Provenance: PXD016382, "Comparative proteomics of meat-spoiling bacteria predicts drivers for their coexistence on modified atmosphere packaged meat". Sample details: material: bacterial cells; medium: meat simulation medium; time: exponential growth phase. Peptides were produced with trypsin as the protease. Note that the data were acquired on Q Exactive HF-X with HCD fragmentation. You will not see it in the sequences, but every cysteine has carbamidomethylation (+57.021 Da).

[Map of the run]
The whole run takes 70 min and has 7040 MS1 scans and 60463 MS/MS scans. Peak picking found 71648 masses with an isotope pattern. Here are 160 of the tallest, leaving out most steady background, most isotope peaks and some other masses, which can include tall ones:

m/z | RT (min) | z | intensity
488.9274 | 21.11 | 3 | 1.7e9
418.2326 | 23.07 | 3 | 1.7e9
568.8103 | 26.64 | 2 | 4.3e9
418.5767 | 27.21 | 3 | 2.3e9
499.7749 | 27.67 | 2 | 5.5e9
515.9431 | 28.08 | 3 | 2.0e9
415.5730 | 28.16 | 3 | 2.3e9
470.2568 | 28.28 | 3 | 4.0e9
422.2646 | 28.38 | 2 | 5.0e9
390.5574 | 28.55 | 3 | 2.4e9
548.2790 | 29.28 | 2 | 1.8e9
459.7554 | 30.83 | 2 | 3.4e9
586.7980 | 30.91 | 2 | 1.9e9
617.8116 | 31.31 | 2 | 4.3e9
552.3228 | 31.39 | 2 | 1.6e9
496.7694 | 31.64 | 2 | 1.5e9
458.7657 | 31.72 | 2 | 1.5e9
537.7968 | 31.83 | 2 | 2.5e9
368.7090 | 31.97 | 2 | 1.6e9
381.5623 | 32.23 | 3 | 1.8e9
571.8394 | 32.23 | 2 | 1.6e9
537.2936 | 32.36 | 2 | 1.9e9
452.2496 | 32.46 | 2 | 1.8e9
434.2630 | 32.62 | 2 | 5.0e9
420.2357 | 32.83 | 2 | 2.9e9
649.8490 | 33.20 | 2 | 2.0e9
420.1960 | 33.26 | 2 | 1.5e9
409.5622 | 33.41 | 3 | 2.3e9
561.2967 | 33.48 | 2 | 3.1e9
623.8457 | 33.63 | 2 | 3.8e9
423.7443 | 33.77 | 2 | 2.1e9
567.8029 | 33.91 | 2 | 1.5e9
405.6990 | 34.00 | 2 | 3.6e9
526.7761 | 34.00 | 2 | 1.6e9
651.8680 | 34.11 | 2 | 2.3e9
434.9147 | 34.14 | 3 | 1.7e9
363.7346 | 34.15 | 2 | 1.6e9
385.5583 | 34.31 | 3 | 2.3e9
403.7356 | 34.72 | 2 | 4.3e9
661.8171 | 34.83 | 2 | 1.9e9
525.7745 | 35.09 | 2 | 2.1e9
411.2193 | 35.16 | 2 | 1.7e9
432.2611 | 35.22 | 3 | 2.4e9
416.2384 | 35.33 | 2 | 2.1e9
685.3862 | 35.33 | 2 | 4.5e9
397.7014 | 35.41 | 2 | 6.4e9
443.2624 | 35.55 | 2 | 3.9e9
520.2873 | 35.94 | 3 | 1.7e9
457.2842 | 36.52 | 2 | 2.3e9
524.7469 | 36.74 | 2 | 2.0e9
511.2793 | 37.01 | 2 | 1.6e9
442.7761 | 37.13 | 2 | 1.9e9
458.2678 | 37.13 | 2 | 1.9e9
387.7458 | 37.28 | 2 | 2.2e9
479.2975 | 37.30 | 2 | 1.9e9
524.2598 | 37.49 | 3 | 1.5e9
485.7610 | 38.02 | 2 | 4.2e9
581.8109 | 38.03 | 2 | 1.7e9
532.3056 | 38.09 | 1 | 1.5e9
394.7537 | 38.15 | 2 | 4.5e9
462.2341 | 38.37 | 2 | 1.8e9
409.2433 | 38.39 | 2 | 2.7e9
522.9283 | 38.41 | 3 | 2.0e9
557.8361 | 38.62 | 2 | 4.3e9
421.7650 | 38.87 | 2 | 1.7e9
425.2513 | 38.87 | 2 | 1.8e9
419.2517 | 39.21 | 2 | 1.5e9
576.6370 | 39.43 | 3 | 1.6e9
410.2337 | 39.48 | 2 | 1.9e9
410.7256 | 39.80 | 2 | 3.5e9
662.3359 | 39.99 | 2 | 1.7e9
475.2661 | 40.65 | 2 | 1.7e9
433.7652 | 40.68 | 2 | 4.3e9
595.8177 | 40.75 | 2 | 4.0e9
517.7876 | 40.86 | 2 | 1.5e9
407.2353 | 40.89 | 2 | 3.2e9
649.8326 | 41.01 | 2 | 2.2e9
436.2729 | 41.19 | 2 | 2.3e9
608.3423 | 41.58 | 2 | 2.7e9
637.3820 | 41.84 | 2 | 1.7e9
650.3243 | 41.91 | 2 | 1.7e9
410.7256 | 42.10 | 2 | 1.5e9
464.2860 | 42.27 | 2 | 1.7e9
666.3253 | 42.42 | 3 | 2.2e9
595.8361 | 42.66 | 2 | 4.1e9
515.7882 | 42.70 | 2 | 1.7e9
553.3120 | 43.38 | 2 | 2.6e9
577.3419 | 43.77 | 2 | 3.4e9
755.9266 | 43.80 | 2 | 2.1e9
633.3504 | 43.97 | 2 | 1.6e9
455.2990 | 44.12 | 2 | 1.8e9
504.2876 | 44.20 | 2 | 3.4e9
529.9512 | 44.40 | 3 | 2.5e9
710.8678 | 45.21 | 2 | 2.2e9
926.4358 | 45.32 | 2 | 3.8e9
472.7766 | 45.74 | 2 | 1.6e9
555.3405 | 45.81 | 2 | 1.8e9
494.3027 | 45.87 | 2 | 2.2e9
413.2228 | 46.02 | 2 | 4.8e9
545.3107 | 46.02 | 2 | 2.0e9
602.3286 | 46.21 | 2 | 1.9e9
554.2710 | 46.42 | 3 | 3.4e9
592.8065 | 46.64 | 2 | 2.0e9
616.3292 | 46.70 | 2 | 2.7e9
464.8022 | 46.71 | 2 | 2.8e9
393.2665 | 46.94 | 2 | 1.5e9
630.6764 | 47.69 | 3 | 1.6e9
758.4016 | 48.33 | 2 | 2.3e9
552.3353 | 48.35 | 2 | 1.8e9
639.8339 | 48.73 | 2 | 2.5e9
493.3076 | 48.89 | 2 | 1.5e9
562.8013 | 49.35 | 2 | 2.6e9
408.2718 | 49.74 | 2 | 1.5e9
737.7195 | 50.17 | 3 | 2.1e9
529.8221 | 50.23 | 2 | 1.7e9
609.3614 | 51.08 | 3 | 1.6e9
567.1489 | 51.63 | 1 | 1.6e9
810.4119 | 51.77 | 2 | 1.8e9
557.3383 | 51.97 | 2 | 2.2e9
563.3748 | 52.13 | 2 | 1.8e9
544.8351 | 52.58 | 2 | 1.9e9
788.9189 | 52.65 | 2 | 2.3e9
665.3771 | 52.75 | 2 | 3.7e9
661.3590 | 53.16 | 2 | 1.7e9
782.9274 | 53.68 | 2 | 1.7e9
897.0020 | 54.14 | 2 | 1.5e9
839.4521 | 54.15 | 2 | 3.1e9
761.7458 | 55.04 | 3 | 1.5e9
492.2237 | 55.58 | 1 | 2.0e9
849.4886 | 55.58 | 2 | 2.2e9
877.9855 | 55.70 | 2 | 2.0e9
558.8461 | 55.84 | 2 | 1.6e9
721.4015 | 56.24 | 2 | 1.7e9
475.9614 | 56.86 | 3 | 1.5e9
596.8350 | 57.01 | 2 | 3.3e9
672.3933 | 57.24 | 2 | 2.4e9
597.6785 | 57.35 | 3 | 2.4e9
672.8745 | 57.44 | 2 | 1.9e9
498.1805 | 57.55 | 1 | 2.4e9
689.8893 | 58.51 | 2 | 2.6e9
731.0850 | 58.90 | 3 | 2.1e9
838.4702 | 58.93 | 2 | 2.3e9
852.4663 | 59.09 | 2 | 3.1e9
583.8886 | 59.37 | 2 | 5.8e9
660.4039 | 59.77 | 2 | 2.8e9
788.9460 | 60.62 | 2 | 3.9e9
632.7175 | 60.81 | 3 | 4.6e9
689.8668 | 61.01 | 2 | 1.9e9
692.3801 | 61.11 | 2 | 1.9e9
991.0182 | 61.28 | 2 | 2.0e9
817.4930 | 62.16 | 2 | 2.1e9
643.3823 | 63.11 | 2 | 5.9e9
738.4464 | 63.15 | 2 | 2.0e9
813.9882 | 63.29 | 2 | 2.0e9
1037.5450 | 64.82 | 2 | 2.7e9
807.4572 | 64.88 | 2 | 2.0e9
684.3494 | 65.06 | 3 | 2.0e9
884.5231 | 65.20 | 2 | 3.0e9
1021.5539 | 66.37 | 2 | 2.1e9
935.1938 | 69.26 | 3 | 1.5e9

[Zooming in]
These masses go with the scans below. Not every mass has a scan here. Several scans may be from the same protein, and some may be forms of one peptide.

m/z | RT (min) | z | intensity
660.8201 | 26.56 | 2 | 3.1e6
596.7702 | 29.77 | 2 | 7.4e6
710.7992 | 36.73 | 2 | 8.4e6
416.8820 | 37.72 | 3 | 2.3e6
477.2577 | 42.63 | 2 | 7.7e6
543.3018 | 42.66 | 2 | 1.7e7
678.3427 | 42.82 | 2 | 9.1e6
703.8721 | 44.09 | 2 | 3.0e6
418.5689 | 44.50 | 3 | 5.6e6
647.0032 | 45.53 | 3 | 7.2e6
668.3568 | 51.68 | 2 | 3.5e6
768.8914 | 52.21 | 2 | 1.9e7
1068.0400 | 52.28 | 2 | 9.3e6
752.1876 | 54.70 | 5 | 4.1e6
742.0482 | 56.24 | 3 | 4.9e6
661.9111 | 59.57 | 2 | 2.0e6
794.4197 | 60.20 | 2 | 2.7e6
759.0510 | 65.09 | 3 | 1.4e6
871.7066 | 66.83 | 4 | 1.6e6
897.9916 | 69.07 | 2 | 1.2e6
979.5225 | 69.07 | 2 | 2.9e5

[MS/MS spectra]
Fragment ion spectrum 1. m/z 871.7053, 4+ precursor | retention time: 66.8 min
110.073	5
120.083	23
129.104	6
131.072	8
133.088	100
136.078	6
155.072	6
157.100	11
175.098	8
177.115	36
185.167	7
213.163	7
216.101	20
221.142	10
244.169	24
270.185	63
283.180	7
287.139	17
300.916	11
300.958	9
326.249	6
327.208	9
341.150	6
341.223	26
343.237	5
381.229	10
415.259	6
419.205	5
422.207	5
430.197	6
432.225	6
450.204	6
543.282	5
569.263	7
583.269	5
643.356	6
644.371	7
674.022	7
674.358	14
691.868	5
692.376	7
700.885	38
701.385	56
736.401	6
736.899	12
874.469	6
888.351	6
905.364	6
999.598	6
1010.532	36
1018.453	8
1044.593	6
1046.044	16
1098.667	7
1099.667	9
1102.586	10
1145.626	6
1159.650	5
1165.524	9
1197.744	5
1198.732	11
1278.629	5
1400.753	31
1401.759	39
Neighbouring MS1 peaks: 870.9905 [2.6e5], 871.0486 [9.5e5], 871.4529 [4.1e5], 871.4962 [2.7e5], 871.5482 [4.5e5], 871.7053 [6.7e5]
Fragment assignments:
244.169: y2 +PK
381.229: y3 +H
1010.532: y17 2+
674.022: y17 3+
1046.044: y18 2+ +A
1102.586: y19 2+ +I
216.101: b2 +TN
287.139: b3 +A
450.204: b4 +Y
905.364: b8
1018.453: b9 +I
1165.524: b10 +F
1278.629: b11 +I
129.104: y1-H2O
1401.759: y24-H2O 2+
888.351: b8-NH3
422.207: a4
326.249: int LLV
341.150: int PDQ
569.263: int PDENI
110.073: Imm-H
120.083: Imm-F
136.078: Imm-Y
674.358: y17 3+ iso1
Suggested sequence: TNAYPDENIFIIAPDQMTYQIEHALLVHPK picked at isotope +2
ID confidence: 90%
Other candidates: none in contention

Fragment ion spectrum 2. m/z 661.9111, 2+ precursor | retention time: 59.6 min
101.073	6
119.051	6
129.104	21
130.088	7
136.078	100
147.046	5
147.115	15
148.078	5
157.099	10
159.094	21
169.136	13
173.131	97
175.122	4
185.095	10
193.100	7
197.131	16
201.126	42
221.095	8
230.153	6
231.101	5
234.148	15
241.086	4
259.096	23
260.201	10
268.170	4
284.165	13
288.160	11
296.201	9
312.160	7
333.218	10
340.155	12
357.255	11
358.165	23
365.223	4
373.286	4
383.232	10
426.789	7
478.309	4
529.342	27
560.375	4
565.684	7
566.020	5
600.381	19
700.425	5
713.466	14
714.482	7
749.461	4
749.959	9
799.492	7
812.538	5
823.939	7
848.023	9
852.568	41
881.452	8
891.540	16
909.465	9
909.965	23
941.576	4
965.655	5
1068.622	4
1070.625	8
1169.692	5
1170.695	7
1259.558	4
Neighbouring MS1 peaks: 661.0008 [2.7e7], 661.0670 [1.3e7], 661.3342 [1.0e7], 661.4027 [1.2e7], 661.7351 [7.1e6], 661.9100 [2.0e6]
Fragment assignments:
147.115: y1 +K
260.201: y2 +L
357.255: y3 +P
852.568: y8
426.789: y8 2+
965.655: y9 +I
259.096: b2 +EE
358.165: b3 +V
129.104: y1-H2O
130.088: y1-NH3
241.086: b2-H2O
340.155: b3-H2O
231.101: a2
Suggested sequence: EEVIPALTLPLK
ID confidence: 99%
Other candidates: none in contention

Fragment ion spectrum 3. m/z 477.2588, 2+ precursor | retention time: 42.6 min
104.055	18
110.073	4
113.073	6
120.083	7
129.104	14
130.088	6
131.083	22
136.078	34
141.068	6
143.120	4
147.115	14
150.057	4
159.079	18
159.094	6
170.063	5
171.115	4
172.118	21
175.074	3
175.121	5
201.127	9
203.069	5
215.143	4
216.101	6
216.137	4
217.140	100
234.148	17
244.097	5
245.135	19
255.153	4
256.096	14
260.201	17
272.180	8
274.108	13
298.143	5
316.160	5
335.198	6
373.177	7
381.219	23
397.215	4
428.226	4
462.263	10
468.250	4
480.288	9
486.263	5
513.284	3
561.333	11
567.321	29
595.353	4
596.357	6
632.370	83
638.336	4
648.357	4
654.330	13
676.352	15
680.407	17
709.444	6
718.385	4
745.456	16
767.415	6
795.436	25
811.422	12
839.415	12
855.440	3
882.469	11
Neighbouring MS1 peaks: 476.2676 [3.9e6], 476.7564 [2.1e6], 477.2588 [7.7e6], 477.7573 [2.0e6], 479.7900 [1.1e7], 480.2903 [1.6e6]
Fragment assignments:
147.115: y1 +K
234.148: y2 +S
381.219: y3 +F
480.288: y4 +V
567.321: y5 +S
680.407: y6 +L
795.436: y7 +D
882.469: y8 +S
159.079: b2 +AS
274.108: b3 +D
129.104: y1-H2O
130.088: y1-NH3
216.137: y2-H2O
141.068: b2-H2O
256.096: b3-H2O
131.083: a2
468.250: precursor-H2O 2+
120.083: Imm-F
Suggested sequence: ASDLSVFSK
ID confidence: 99%
Other candidates: none in contention

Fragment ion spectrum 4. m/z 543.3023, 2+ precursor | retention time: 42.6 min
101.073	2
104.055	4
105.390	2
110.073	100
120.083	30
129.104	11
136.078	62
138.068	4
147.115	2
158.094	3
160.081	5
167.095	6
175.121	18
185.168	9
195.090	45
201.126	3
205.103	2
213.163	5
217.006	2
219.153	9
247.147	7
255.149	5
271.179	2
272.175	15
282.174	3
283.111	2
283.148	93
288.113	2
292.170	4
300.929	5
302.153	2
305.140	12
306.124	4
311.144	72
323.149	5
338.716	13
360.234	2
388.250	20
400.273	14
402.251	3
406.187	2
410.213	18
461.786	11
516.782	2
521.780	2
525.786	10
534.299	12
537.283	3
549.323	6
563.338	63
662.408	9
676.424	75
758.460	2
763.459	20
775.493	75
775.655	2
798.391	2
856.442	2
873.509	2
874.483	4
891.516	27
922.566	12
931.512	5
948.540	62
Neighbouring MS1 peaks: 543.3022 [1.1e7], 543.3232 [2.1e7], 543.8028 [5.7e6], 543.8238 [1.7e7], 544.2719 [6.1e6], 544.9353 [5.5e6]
Fragment assignments:
175.121: y1 +R
402.251: y3 +NL
549.323: y4 +F
662.408: y5 +L
763.459: y6 +T
891.516: y7 +Q
948.540: y8 +G
195.090: b2 +HG
323.149: b3 +Q
537.283: b5 +TL
158.094: y1-NH3
271.179: y2-NH3
873.509: y7-H2O
874.483: y7-NH3
931.512: y8-NH3
305.140: b3-H2O
306.124: b3-NH3
406.187: b4-H2O
167.095: a2
534.299: precursor-H2O 2+
101.073: Imm-Q
110.073: Imm-H
120.083: Imm-F
Suggested sequence: HGQTLFNLR
ID confidence: 99%
Other candidates: none in contention
Likely interfering peptide: YFVLYKPR/2 at m/z 543.32, with y2 272.175, b2 311.144, y3 400.273, b3 410.213, y4 563.338, y5 676.424, y6 775.493, y7 922.566

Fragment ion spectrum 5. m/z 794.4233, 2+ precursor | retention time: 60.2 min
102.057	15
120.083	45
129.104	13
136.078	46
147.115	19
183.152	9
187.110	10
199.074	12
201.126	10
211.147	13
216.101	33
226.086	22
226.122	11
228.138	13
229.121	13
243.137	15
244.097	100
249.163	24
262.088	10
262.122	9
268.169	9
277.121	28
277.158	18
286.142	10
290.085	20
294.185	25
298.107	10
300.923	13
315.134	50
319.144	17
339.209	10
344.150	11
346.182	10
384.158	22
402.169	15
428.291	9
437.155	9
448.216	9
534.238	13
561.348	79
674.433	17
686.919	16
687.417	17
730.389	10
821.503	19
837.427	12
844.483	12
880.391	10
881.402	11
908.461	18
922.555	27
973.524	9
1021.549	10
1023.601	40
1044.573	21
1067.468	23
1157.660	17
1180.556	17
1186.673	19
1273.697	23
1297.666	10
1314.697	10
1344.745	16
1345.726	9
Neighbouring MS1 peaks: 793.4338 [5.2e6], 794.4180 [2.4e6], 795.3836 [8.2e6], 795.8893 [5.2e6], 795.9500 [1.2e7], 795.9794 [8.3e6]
Fragment assignments:
147.115: y1 +K
294.185: y2 +F
561.348: y5 +PAV
674.433: y6 +L
821.503: y7 +F
922.555: y8 +T
1023.601: y9 +T
1186.673: y10 +Y
1273.697: y11 +S
1344.745: y12 +A
244.097: b2 +NE
315.134: b3 +A
402.169: b4 +S
129.104: y1-H2O
277.158: y2-NH3
226.086: b2-H2O
298.107: b3-NH3
384.158: b4-H2O
216.101: a2
183.152: int LP-CO
211.147: int LP
268.169: int PAV
102.057: Imm-E
120.083: Imm-F
136.078: Imm-Y
Suggested sequence: NEASYTTFLPAVFK
ID confidence: 90%
Other candidates: none in contention

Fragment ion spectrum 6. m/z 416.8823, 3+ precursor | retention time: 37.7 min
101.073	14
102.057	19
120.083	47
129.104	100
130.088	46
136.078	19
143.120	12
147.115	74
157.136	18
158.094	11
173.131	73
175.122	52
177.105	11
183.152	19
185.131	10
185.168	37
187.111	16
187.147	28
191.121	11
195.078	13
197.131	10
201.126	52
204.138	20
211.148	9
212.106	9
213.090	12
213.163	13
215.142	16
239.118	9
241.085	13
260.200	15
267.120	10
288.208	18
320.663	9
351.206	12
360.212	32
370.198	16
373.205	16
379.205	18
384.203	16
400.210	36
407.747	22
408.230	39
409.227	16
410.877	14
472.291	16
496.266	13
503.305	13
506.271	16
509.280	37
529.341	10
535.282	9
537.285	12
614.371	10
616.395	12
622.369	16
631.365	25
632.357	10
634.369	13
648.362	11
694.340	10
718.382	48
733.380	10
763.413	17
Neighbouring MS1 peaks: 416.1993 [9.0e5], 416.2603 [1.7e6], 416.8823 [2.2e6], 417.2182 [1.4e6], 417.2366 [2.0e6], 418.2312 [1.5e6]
Fragment assignments:
147.115: y1 +K
260.200: y2 +L
506.271: y4 +DM
634.369: y5 +K
763.413: y6 +E
496.266: y8 2+ +DI
129.104: y1-H2O
130.088: y1-NH3
373.205: y6-H2O 2+
241.085: b2-NH3
101.073: a1
410.877: precursor-H2O 3+
102.057: Imm-E
Suggested sequence: QEDIEKDMLK
ID confidence: 99%
Other candidates: none in contention

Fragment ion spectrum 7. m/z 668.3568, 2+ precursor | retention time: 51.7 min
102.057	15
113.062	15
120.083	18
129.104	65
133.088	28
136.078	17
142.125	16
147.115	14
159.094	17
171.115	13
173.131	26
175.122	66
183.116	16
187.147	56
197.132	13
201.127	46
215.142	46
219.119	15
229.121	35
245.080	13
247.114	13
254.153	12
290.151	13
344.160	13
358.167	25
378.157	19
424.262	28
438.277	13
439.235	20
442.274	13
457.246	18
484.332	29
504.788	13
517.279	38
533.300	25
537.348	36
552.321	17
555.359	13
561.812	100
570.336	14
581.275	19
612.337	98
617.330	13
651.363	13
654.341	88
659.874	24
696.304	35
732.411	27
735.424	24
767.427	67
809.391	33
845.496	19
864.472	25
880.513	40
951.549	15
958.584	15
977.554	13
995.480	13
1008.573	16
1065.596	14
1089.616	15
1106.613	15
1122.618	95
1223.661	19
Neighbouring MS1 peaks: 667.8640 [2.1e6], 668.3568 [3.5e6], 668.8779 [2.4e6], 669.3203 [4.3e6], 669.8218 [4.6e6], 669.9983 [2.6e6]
Fragment assignments:
175.122: y1 +R
735.424: y6
864.472: y7 +E
977.554: y8 +L
229.121: b2 +ID
358.167: b3 +E
201.127: a2
102.057: Imm-E
136.078: Imm-Y
Suggested sequence: IDELENYVLAR picked at isotope +1
ID confidence: 70%
Other candidates: none in contention

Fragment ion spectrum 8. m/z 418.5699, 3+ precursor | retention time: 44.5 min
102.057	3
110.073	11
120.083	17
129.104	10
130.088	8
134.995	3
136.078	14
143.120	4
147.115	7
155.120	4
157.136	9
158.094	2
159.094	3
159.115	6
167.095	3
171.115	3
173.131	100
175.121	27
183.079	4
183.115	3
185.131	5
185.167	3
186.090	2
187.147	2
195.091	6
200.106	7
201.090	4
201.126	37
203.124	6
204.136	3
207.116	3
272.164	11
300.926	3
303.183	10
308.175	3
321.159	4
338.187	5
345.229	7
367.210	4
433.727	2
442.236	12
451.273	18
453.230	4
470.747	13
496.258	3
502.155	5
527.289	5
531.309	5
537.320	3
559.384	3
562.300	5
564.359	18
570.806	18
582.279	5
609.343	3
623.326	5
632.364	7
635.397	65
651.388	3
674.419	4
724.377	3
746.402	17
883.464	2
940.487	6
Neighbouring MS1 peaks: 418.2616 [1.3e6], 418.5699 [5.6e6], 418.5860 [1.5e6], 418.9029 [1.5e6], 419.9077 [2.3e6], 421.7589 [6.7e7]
Fragment assignments:
175.121: y1 +R
345.229: y3 +GL
531.309: y4 +W
632.364: y5 +T
746.402: y6 +N
883.464: y7 +H
442.236: y7 2+
940.487: y8 +G
470.747: y8 2+
527.289: y9 2+ +L
570.806: y10 2+ +S
201.126: b2 +IS
158.094: y1-NH3
433.727: y7-NH3 2+
183.115: b2-H2O
173.131: a2
143.120: int LG-CO
167.095: int GH-CO
171.115: int LG
195.091: int GH
308.175: int LGH
110.073: Imm-H
159.094: Imm-W
Suggested sequence: ISLGHNTWGLR
ID confidence: 99%
Other candidates: none in contention

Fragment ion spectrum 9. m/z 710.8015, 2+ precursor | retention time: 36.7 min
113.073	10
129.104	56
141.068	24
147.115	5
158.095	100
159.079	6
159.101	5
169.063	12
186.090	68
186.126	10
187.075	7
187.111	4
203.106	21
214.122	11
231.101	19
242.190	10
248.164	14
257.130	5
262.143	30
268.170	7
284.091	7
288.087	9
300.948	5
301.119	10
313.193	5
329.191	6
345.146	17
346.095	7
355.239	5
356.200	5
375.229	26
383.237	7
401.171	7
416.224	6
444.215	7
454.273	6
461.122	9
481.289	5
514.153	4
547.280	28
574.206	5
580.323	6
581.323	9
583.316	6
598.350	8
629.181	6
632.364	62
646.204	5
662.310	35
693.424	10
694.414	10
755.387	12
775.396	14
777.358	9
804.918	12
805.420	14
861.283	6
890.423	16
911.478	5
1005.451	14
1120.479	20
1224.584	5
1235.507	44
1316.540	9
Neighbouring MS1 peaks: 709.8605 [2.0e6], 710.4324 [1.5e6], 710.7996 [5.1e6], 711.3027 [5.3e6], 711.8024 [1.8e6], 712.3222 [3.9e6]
Fragment assignments:
262.143: y2 +KD
375.229: y3 +L
547.280: y5 +GD
662.310: y6 +D
775.396: y7 +I
890.423: y8 +D
1005.451: y9 +D
1120.479: y10 +D
1235.507: y11 +D
186.090: b2 +NA
301.119: b3 +D
646.204: b6 +DDD
169.063: b2-NH3
284.091: b3-NH3
514.153: b5-NH3
629.181: b6-NH3
158.095: a2
159.079: int AD-CO
187.075: int AD
242.190: int LK
288.087: int DGD
346.095: int DDD
401.171: int DIDG
461.122: int DDDD
Suggested sequence: NADDDDIDGDLKD
ID confidence: 99%
Other candidates: none in contention

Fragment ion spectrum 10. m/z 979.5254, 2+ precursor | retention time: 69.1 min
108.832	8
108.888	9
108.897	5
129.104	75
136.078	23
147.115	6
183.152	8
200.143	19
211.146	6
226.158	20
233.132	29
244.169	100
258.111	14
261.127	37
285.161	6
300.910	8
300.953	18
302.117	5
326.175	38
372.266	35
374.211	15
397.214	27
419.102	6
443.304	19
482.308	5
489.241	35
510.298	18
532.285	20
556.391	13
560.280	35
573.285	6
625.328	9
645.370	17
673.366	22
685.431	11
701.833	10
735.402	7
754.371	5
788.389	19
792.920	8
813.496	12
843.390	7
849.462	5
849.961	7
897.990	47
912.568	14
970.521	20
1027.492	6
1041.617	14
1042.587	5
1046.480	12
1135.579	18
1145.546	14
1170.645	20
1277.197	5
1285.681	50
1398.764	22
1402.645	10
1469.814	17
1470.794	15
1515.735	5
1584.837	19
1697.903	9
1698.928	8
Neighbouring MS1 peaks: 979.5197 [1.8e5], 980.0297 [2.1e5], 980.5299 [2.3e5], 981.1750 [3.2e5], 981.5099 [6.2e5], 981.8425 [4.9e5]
Fragment assignments:
147.115: y1 +K
244.169: y2 +P
372.266: y3 +K
443.304: y4 +A
556.391: y5 +L
685.431: y6 +E
813.496: y7 +Q
912.568: y8 +V
1041.617: y9 +E
1170.645: y10 +E
1285.681: y11 +D
1398.764: y12 +I
1469.814: y13 +A
735.402: y13 2+
1584.837: y14 +D
792.920: y14 2+
1697.903: y15 +L
849.462: y15 2+
897.990: y16 2+ +P
261.127: b2 +YP
374.211: b3 +L
489.241: b4 +D
560.280: b5 +A
673.366: b6 +I
788.389: b7 +D
1046.480: b9 +EE
1145.546: b10 +V
1402.645: b12 +QE
1515.735: b13 +L
129.104: y1-H2O
226.158: y2-H2O
233.132: a2
532.285: a5
645.370: a6
970.521: precursor-H2O 2+
183.152: int PL-CO
200.143: int AK
211.146: int PL
258.111: int QE
326.175: int PLD
397.214: int PLDA
510.298: int PLDAI
625.328: int PLDAID
136.078: Imm-Y
849.961: y15 2+ iso1
Suggested sequence: YPLDAIDEEVQELAKPK
ID confidence: 99%
Other candidates: none in contention

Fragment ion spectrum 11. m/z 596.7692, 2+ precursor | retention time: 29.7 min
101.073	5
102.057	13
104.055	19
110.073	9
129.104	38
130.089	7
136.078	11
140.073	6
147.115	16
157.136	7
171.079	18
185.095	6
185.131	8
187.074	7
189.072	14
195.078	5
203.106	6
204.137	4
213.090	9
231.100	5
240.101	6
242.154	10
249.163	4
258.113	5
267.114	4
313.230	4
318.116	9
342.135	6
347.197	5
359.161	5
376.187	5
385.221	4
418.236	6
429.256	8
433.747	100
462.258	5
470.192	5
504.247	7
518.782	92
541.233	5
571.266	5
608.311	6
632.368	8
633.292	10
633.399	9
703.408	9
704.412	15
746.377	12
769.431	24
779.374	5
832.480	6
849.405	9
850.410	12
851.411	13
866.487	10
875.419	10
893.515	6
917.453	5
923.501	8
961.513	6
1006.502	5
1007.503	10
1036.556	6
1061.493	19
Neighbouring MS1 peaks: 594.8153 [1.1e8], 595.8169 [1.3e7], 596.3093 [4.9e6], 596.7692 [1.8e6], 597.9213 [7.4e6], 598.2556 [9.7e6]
Fragment assignments:
147.115: y1 +K
376.187: y3 +ND
504.247: y4 +Q
633.292: y5 +E
746.377: y6 +L
875.419: y7 +E
1061.493: y9 +GE
189.072: b2 +MG
318.116: b3 +E
129.104: y1-H2O
130.089: y1-NH3
359.161: y3-NH3
101.073: Imm-Q
102.057: Imm-E
104.055: Imm-M
Suggested sequence: MGEELEQNDK
ID confidence: 99%
Other candidates: none in contention
Likely interfering peptide: ETEQAITAAEK/2 at m/z 595.81, with b2 231.100, y3 347.197, y4 418.236, y6 632.368, y7 703.408

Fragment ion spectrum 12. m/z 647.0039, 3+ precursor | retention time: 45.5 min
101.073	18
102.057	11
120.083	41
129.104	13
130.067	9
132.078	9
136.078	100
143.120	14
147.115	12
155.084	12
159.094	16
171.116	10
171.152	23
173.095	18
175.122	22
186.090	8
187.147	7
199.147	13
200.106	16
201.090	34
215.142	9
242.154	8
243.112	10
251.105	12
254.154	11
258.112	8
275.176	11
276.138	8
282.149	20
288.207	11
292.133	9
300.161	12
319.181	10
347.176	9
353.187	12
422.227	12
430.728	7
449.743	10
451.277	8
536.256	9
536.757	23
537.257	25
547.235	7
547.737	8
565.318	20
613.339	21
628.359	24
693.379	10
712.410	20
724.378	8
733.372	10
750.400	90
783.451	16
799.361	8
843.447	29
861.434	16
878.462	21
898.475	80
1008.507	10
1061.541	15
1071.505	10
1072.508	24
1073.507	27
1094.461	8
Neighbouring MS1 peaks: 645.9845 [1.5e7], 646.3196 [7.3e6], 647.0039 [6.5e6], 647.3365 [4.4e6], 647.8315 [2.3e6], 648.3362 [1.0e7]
Fragment assignments:
175.122: y1 +R
288.207: y2 +L
451.277: y3 +Y
565.318: y4 +N
693.379: y5 +Q
750.400: y6 +G
878.462: y7 +Q
613.339: b5
712.410: b6 +V
783.451: b7 +A
898.475: b8 +D
449.743: b8 2+
1061.541: b9 +Y
733.372: y6-NH3
861.434: y7-NH3
143.120: int VA-CO
171.116: int VA
186.090: int QG
243.112: int QN
292.133: int YQ
101.073: Imm-Q
136.078: Imm-Y
Suggested sequence: IDRIDVADYQGQNYLR
ID confidence: 99%
Other candidates: none in contention

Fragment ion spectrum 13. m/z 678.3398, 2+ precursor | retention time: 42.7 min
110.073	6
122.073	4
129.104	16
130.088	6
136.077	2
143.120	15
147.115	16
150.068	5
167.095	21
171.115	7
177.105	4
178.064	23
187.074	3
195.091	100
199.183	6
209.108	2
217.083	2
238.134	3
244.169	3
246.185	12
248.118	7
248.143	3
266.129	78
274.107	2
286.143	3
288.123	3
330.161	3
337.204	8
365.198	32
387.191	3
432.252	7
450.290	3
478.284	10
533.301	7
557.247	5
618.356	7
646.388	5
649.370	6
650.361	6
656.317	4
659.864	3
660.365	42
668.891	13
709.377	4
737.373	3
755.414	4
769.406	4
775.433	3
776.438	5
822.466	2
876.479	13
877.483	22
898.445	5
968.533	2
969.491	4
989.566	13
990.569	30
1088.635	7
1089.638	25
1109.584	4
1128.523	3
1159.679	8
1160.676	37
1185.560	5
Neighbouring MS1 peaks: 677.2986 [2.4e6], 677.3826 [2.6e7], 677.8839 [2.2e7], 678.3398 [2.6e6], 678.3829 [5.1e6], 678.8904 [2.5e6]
Fragment assignments:
147.115: y1 +K
557.247: y4 +CSY
656.317: y5 +V
769.406: y6 +I
898.445: y7 +E
969.491: y8 +A
1185.560: y10 +DT
171.115: b2 +AV
286.143: b3 +D
387.191: b4 +T
129.104: y1-H2O
130.088: y1-NH3
143.120: a2
136.077: Imm-Y
Suggested sequence: AVDTAEIVCSYK
ID confidence: 90%
Other candidates: none in contention
Likely interfering peptide: GHAVITELTGEVK/2 at m/z 677.38, with b2 195.091, y2 246.185, b3 266.129, b4 365.198, y4 432.252, b5 478.284, y5 533.301, y6 646.388, y7 775.433, y8 876.479, y9 989.566, y10 1088.635, y11 1159.679

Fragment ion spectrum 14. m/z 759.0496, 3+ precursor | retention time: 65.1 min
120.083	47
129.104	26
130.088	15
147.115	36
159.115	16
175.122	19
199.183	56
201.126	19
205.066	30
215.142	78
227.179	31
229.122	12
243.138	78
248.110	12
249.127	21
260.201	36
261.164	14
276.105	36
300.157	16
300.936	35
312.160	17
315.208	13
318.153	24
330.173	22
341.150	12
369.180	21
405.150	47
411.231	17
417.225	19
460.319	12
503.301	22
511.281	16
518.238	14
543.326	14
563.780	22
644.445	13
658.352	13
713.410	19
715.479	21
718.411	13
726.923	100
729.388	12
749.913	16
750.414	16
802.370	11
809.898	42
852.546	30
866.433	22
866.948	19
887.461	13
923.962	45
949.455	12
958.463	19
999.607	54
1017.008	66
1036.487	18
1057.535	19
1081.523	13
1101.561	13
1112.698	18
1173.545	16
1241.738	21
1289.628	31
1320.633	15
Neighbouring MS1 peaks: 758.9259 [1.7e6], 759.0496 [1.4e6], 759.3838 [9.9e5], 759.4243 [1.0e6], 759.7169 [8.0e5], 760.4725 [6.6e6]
Fragment assignments:
175.122: y1 +R
503.301: y4 +ISQ
949.455: y8
1036.487: y9 +S
1173.545: y10 +H
809.898: y14 2+
866.433: y15 2+ +I
923.962: y16 2+ +D
1017.008: y18 2+ +SV
1081.523: y19 2+ +E
243.138: b2 +LE
330.173: b3 +S
312.160: b3-H2O
411.231: b4-H2O
215.142: a2
120.083: Imm-F
Suggested sequence: LESVDIGQIFHSAMEDISQR
ID confidence: 90%
Other candidates: none in contention
Likely interfering peptide: M[+15.9949]GAEIFHALASILK/2 at m/z 758.92, with y1 147.115, b2 205.066, y2 260.201, b3 276.105, b4 405.150, y4 460.319, b5 518.238, y6 644.445, y7 715.479, b7 802.370, y8 852.546, y9 999.607, b10 1057.535, y10 1112.698, y11 1241.738

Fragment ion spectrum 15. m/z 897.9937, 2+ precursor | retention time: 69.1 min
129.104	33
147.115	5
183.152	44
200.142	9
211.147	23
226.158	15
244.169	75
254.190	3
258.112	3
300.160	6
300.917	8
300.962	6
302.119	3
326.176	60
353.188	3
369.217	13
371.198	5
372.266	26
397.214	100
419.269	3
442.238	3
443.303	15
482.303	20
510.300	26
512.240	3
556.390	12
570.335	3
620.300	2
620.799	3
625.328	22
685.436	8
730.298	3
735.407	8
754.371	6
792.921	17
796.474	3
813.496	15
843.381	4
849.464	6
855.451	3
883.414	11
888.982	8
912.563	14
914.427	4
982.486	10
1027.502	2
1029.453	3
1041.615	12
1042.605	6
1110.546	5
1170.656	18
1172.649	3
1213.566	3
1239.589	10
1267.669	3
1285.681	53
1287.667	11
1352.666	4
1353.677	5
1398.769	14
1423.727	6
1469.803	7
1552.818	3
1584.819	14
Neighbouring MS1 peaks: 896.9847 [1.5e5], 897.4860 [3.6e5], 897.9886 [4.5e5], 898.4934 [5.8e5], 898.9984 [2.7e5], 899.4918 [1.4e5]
Against scan 10, the neutral mass is about 163.06 Da lighter. The two peak together, so the shorter may have broken off the longer in the ion source. Shared peaks include that scan's y9, y10, y11, y12, y13, y13 2+, y14 2+ and y15 2+. Moved by the same mass: that scan's b3 to 211.147 (b2 here), b4 to 326.176 (b3 here), b5 to 397.214 (b4 here), b6 to 510.300 (b5 here), b7 to 625.328 (b6 here).
Fragment assignments:
147.115: y1 +K
244.169: y2 +P
372.266: y3 +K
443.303: y4 +A
556.390: y5 +L
685.436: y6 +E
813.496: y7 +Q
912.563: y8 +V
1041.615: y9 +E
1170.656: y10 +E
1285.681: y11 +D
1398.769: y12 +I
1469.803: y13 +A
735.407: y13 2+
792.921: y14 2+ +D
849.464: y15 2+ +L
211.147: b2 +PL
326.176: b3 +D
397.214: b4 +A
510.300: b5 +I
625.328: b6 +D
754.371: b7 +E
883.414: b8 +E
982.486: b9 +V
1110.546: b10 +Q
1239.589: b11 +E
1352.666: b12 +L
1423.727: b13 +A
129.104: y1-H2O
226.158: y2-H2O
796.474: y7-NH3
1267.669: y11-H2O
183.152: a2
369.217: a4
482.303: a5
888.982: precursor-H2O 2+
200.142: int AK
258.112: int QE
300.160: int LDA
353.188: int QEL-H2O
371.198: int QEL
442.238: int QELA
1353.677: b12 iso1
Suggested sequence: PLDAIDEEVQELAKPK
ID confidence: 99%
Other candidates: none in contention

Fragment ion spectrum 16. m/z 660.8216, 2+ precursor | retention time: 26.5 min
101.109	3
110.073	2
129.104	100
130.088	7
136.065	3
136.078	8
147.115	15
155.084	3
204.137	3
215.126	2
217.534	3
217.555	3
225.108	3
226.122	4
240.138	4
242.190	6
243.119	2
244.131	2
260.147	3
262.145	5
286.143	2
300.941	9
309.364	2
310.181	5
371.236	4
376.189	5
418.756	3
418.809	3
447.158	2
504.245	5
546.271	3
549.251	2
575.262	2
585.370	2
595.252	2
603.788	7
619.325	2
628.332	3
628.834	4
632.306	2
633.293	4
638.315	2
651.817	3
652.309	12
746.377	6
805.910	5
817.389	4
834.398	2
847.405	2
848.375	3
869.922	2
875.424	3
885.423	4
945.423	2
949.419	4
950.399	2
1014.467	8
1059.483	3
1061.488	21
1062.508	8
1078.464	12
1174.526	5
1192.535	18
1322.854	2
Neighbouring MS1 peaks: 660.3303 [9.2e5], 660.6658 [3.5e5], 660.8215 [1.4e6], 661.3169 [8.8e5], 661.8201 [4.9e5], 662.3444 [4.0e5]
Compared with scan 11, this peptide measures about 128.10 Da heavier. Shared peaks include that scan's y1, y3, y4, y5, y6, y7 and y9.
Fragment assignments:
147.115: y1 +K
262.145: y2 +D
376.189: y3 +N
504.245: y4 +Q
633.293: y5 +E
746.377: y6 +L
875.424: y7 +E
1061.488: y9 +GE
1192.535: y10 +M
260.147: b2 +KM
575.262: b5 +GEE
817.389: b7 +LE
1059.483: b9 +QN
1174.526: b10 +D
129.104: y1-H2O
130.088: y1-NH3
244.131: y2-H2O
243.119: b2-NH3
101.109: a1
651.817: precursor-H2O 2+
652.309: precursor-NH3 2+
Suggested sequence: KMGEELEQNDK
ID confidence: 99%
Other candidates: none in contention

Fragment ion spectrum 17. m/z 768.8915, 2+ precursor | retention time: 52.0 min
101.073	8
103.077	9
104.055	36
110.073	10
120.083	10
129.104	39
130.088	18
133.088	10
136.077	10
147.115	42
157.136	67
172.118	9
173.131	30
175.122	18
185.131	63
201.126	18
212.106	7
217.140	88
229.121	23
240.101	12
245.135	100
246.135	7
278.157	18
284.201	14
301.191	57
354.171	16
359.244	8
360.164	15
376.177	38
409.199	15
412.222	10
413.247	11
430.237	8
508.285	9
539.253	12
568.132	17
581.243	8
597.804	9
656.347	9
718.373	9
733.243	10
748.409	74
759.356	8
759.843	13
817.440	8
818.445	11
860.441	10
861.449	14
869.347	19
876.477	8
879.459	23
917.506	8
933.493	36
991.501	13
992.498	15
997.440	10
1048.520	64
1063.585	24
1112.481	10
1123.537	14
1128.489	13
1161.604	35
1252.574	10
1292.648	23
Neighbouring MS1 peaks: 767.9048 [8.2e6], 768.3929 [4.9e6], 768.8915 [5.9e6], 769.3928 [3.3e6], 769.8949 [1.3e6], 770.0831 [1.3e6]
Fragment assignments:
147.115: y1 +K
301.191: y3 +PG
430.237: y4 +E
860.441: y8
185.131: b2 +AI
284.201: b3 +V
413.247: b4 +E
129.104: y1-H2O
130.088: y1-NH3
412.222: y4-H2O
157.136: a2
360.164: int VEM
104.055: Imm-M
861.449: y8 iso1
Suggested sequence: AIVEMMDTTLEPGK picked at isotope +2
ID confidence: 99%
Other candidates: none in contention

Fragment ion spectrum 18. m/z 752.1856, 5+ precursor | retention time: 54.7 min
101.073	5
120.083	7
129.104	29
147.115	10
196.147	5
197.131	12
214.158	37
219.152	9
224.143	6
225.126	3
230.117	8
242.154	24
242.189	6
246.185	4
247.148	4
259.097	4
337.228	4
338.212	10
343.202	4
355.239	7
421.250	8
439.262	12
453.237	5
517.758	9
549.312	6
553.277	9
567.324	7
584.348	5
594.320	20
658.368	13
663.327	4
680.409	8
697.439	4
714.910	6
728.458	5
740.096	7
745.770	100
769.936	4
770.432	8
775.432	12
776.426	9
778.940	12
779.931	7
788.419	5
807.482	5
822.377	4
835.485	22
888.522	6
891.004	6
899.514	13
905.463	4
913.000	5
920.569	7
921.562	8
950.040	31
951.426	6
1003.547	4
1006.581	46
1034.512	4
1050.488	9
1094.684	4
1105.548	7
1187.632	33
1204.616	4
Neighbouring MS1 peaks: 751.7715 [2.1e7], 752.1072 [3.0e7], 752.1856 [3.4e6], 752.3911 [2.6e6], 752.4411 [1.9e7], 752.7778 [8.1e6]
Fragment assignments: nothing assigned
Suggested sequence: no reliable match

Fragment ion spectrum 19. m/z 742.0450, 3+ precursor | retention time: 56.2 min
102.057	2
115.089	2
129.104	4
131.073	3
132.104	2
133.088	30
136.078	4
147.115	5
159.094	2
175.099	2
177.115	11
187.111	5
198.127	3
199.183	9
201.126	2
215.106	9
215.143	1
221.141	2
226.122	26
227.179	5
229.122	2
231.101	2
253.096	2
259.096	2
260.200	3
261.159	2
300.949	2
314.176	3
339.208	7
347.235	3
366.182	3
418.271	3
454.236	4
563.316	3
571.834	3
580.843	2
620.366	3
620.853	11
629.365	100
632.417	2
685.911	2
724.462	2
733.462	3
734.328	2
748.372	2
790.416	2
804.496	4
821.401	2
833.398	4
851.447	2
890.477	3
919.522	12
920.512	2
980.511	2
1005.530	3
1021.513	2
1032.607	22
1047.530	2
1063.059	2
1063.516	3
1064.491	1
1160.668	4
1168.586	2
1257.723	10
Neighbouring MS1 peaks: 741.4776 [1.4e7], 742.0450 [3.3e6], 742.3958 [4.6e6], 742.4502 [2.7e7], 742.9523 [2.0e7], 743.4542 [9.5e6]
Fragment assignments:
132.104: y1 +I
734.328: y6
833.398: y7 +V
1047.530: y9 +TI
253.096: b2 +DH
366.182: b3 +L
748.372: b7
102.057: Imm-E
Suggested sequence: DHLPDGIEGELTIVDDKDEI picked at isotope +1
ID confidence: 85%
Other candidates: none in contention

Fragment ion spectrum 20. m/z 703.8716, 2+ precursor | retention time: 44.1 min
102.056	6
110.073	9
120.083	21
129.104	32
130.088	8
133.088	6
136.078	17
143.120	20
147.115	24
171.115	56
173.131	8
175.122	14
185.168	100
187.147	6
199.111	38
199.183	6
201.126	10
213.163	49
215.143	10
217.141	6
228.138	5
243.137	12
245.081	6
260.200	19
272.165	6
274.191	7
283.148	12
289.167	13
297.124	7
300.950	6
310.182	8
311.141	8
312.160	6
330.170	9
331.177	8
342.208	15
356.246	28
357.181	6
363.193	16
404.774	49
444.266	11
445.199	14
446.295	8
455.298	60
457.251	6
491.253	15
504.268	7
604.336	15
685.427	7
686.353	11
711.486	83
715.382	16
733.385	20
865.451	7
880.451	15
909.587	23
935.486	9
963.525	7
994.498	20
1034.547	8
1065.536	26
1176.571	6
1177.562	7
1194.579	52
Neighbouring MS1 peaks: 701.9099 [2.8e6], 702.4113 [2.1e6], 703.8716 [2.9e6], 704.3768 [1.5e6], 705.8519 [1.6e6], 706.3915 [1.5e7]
Fragment assignments:
147.115: y1 +K
363.193: y3 +SE
491.253: y4 +Q
604.336: y5 +I
733.385: y6 +E
880.451: y7 +F
994.498: y8 +N
1065.536: y9 +A
1194.579: y10 +E
213.163: b2 +VI
342.208: b3 +E
129.104: y1-H2O
130.088: y1-NH3
1176.571: y10-H2O
1177.562: y10-NH3
185.168: a2
102.056: Imm-E
120.083: Imm-F
Suggested sequence: VIEANFEIQSEK
ID confidence: 99%
Other candidates: none in contention

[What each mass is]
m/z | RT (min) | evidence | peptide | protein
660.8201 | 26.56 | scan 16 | KMGEELEQNDK | addB
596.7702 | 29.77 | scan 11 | MGEELEQNDK | addB
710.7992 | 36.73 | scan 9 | NADDDDIDGDLKD | rpoE
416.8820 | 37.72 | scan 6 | QEDIEKDMLK | addB
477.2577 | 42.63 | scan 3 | ASDLSVFSK | addB
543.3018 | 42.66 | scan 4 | HGQTLFNLR | Histidine phosphatase family protein (A0A1D2LYI1)
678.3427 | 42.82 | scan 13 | AVDTAEIVCSYK | Histidine phosphatase family protein (A0A1D2LYI1)
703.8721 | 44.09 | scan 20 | VIEANFEIQSEK | addB
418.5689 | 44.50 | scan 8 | ISLGHNTWGLR | rpoE
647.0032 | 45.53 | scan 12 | IDRIDVADYQGQNYLR | addB
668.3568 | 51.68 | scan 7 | IDELENYVLAR picked at isotope +1 (uncertain) | addB, if the peptide is right
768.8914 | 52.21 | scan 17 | AIVEMMDTTLEPGK picked at isotope +2 | addB
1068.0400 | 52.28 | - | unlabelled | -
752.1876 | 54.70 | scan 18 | unlabelled | -
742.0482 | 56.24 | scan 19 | DHLPDGIEGELTIVDDKDEI picked at isotope +1 | rpoE
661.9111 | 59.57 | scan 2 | EEVIPALTLPLK | addB
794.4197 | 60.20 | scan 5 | NEASYTTFLPAVFK | addB
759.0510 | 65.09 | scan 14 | LESVDIGQIFHSAMEDISQR | addB
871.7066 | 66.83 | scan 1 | TNAYPDENIFIIAPDQMTYQIEHALLVHPK picked at isotope +2 | addB
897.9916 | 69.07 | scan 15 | PLDAIDEEVQELAKPK | rpoE
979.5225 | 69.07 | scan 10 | YPLDAIDEEVQELAKPK | rpoE

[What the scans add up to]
- Scans 1, 2, 3, 5, 6, 11, 12, 14, 16, 17 and 20: 11 peptides of Helicase-exonuclease AddAB subunit AddB (addB, A0A1D2LUC4). These scans cover residues 26-55, 103-111, 285-296, 343-356, 816-835, 916-927, 937-952, 1018-1027, 1040-1053 and 1150-1160 of its 1160 residues. Scan 7 may belong here too.
- Scans 4 and 13: 2 peptides of Histidine phosphatase family protein (BTBSAS_20032, A0A1D2LYI1). These scans cover residues 9-17 and 61-72 of its 193 residues.
- Scans 8, 9, 10, 15 and 19: 5 peptides of Probable DNA-directed RNA polymerase subunit delta (rpoE, A0A1D2LST6). These scans cover residues 69-79, 82-98 and 137-168 of its 168 residues.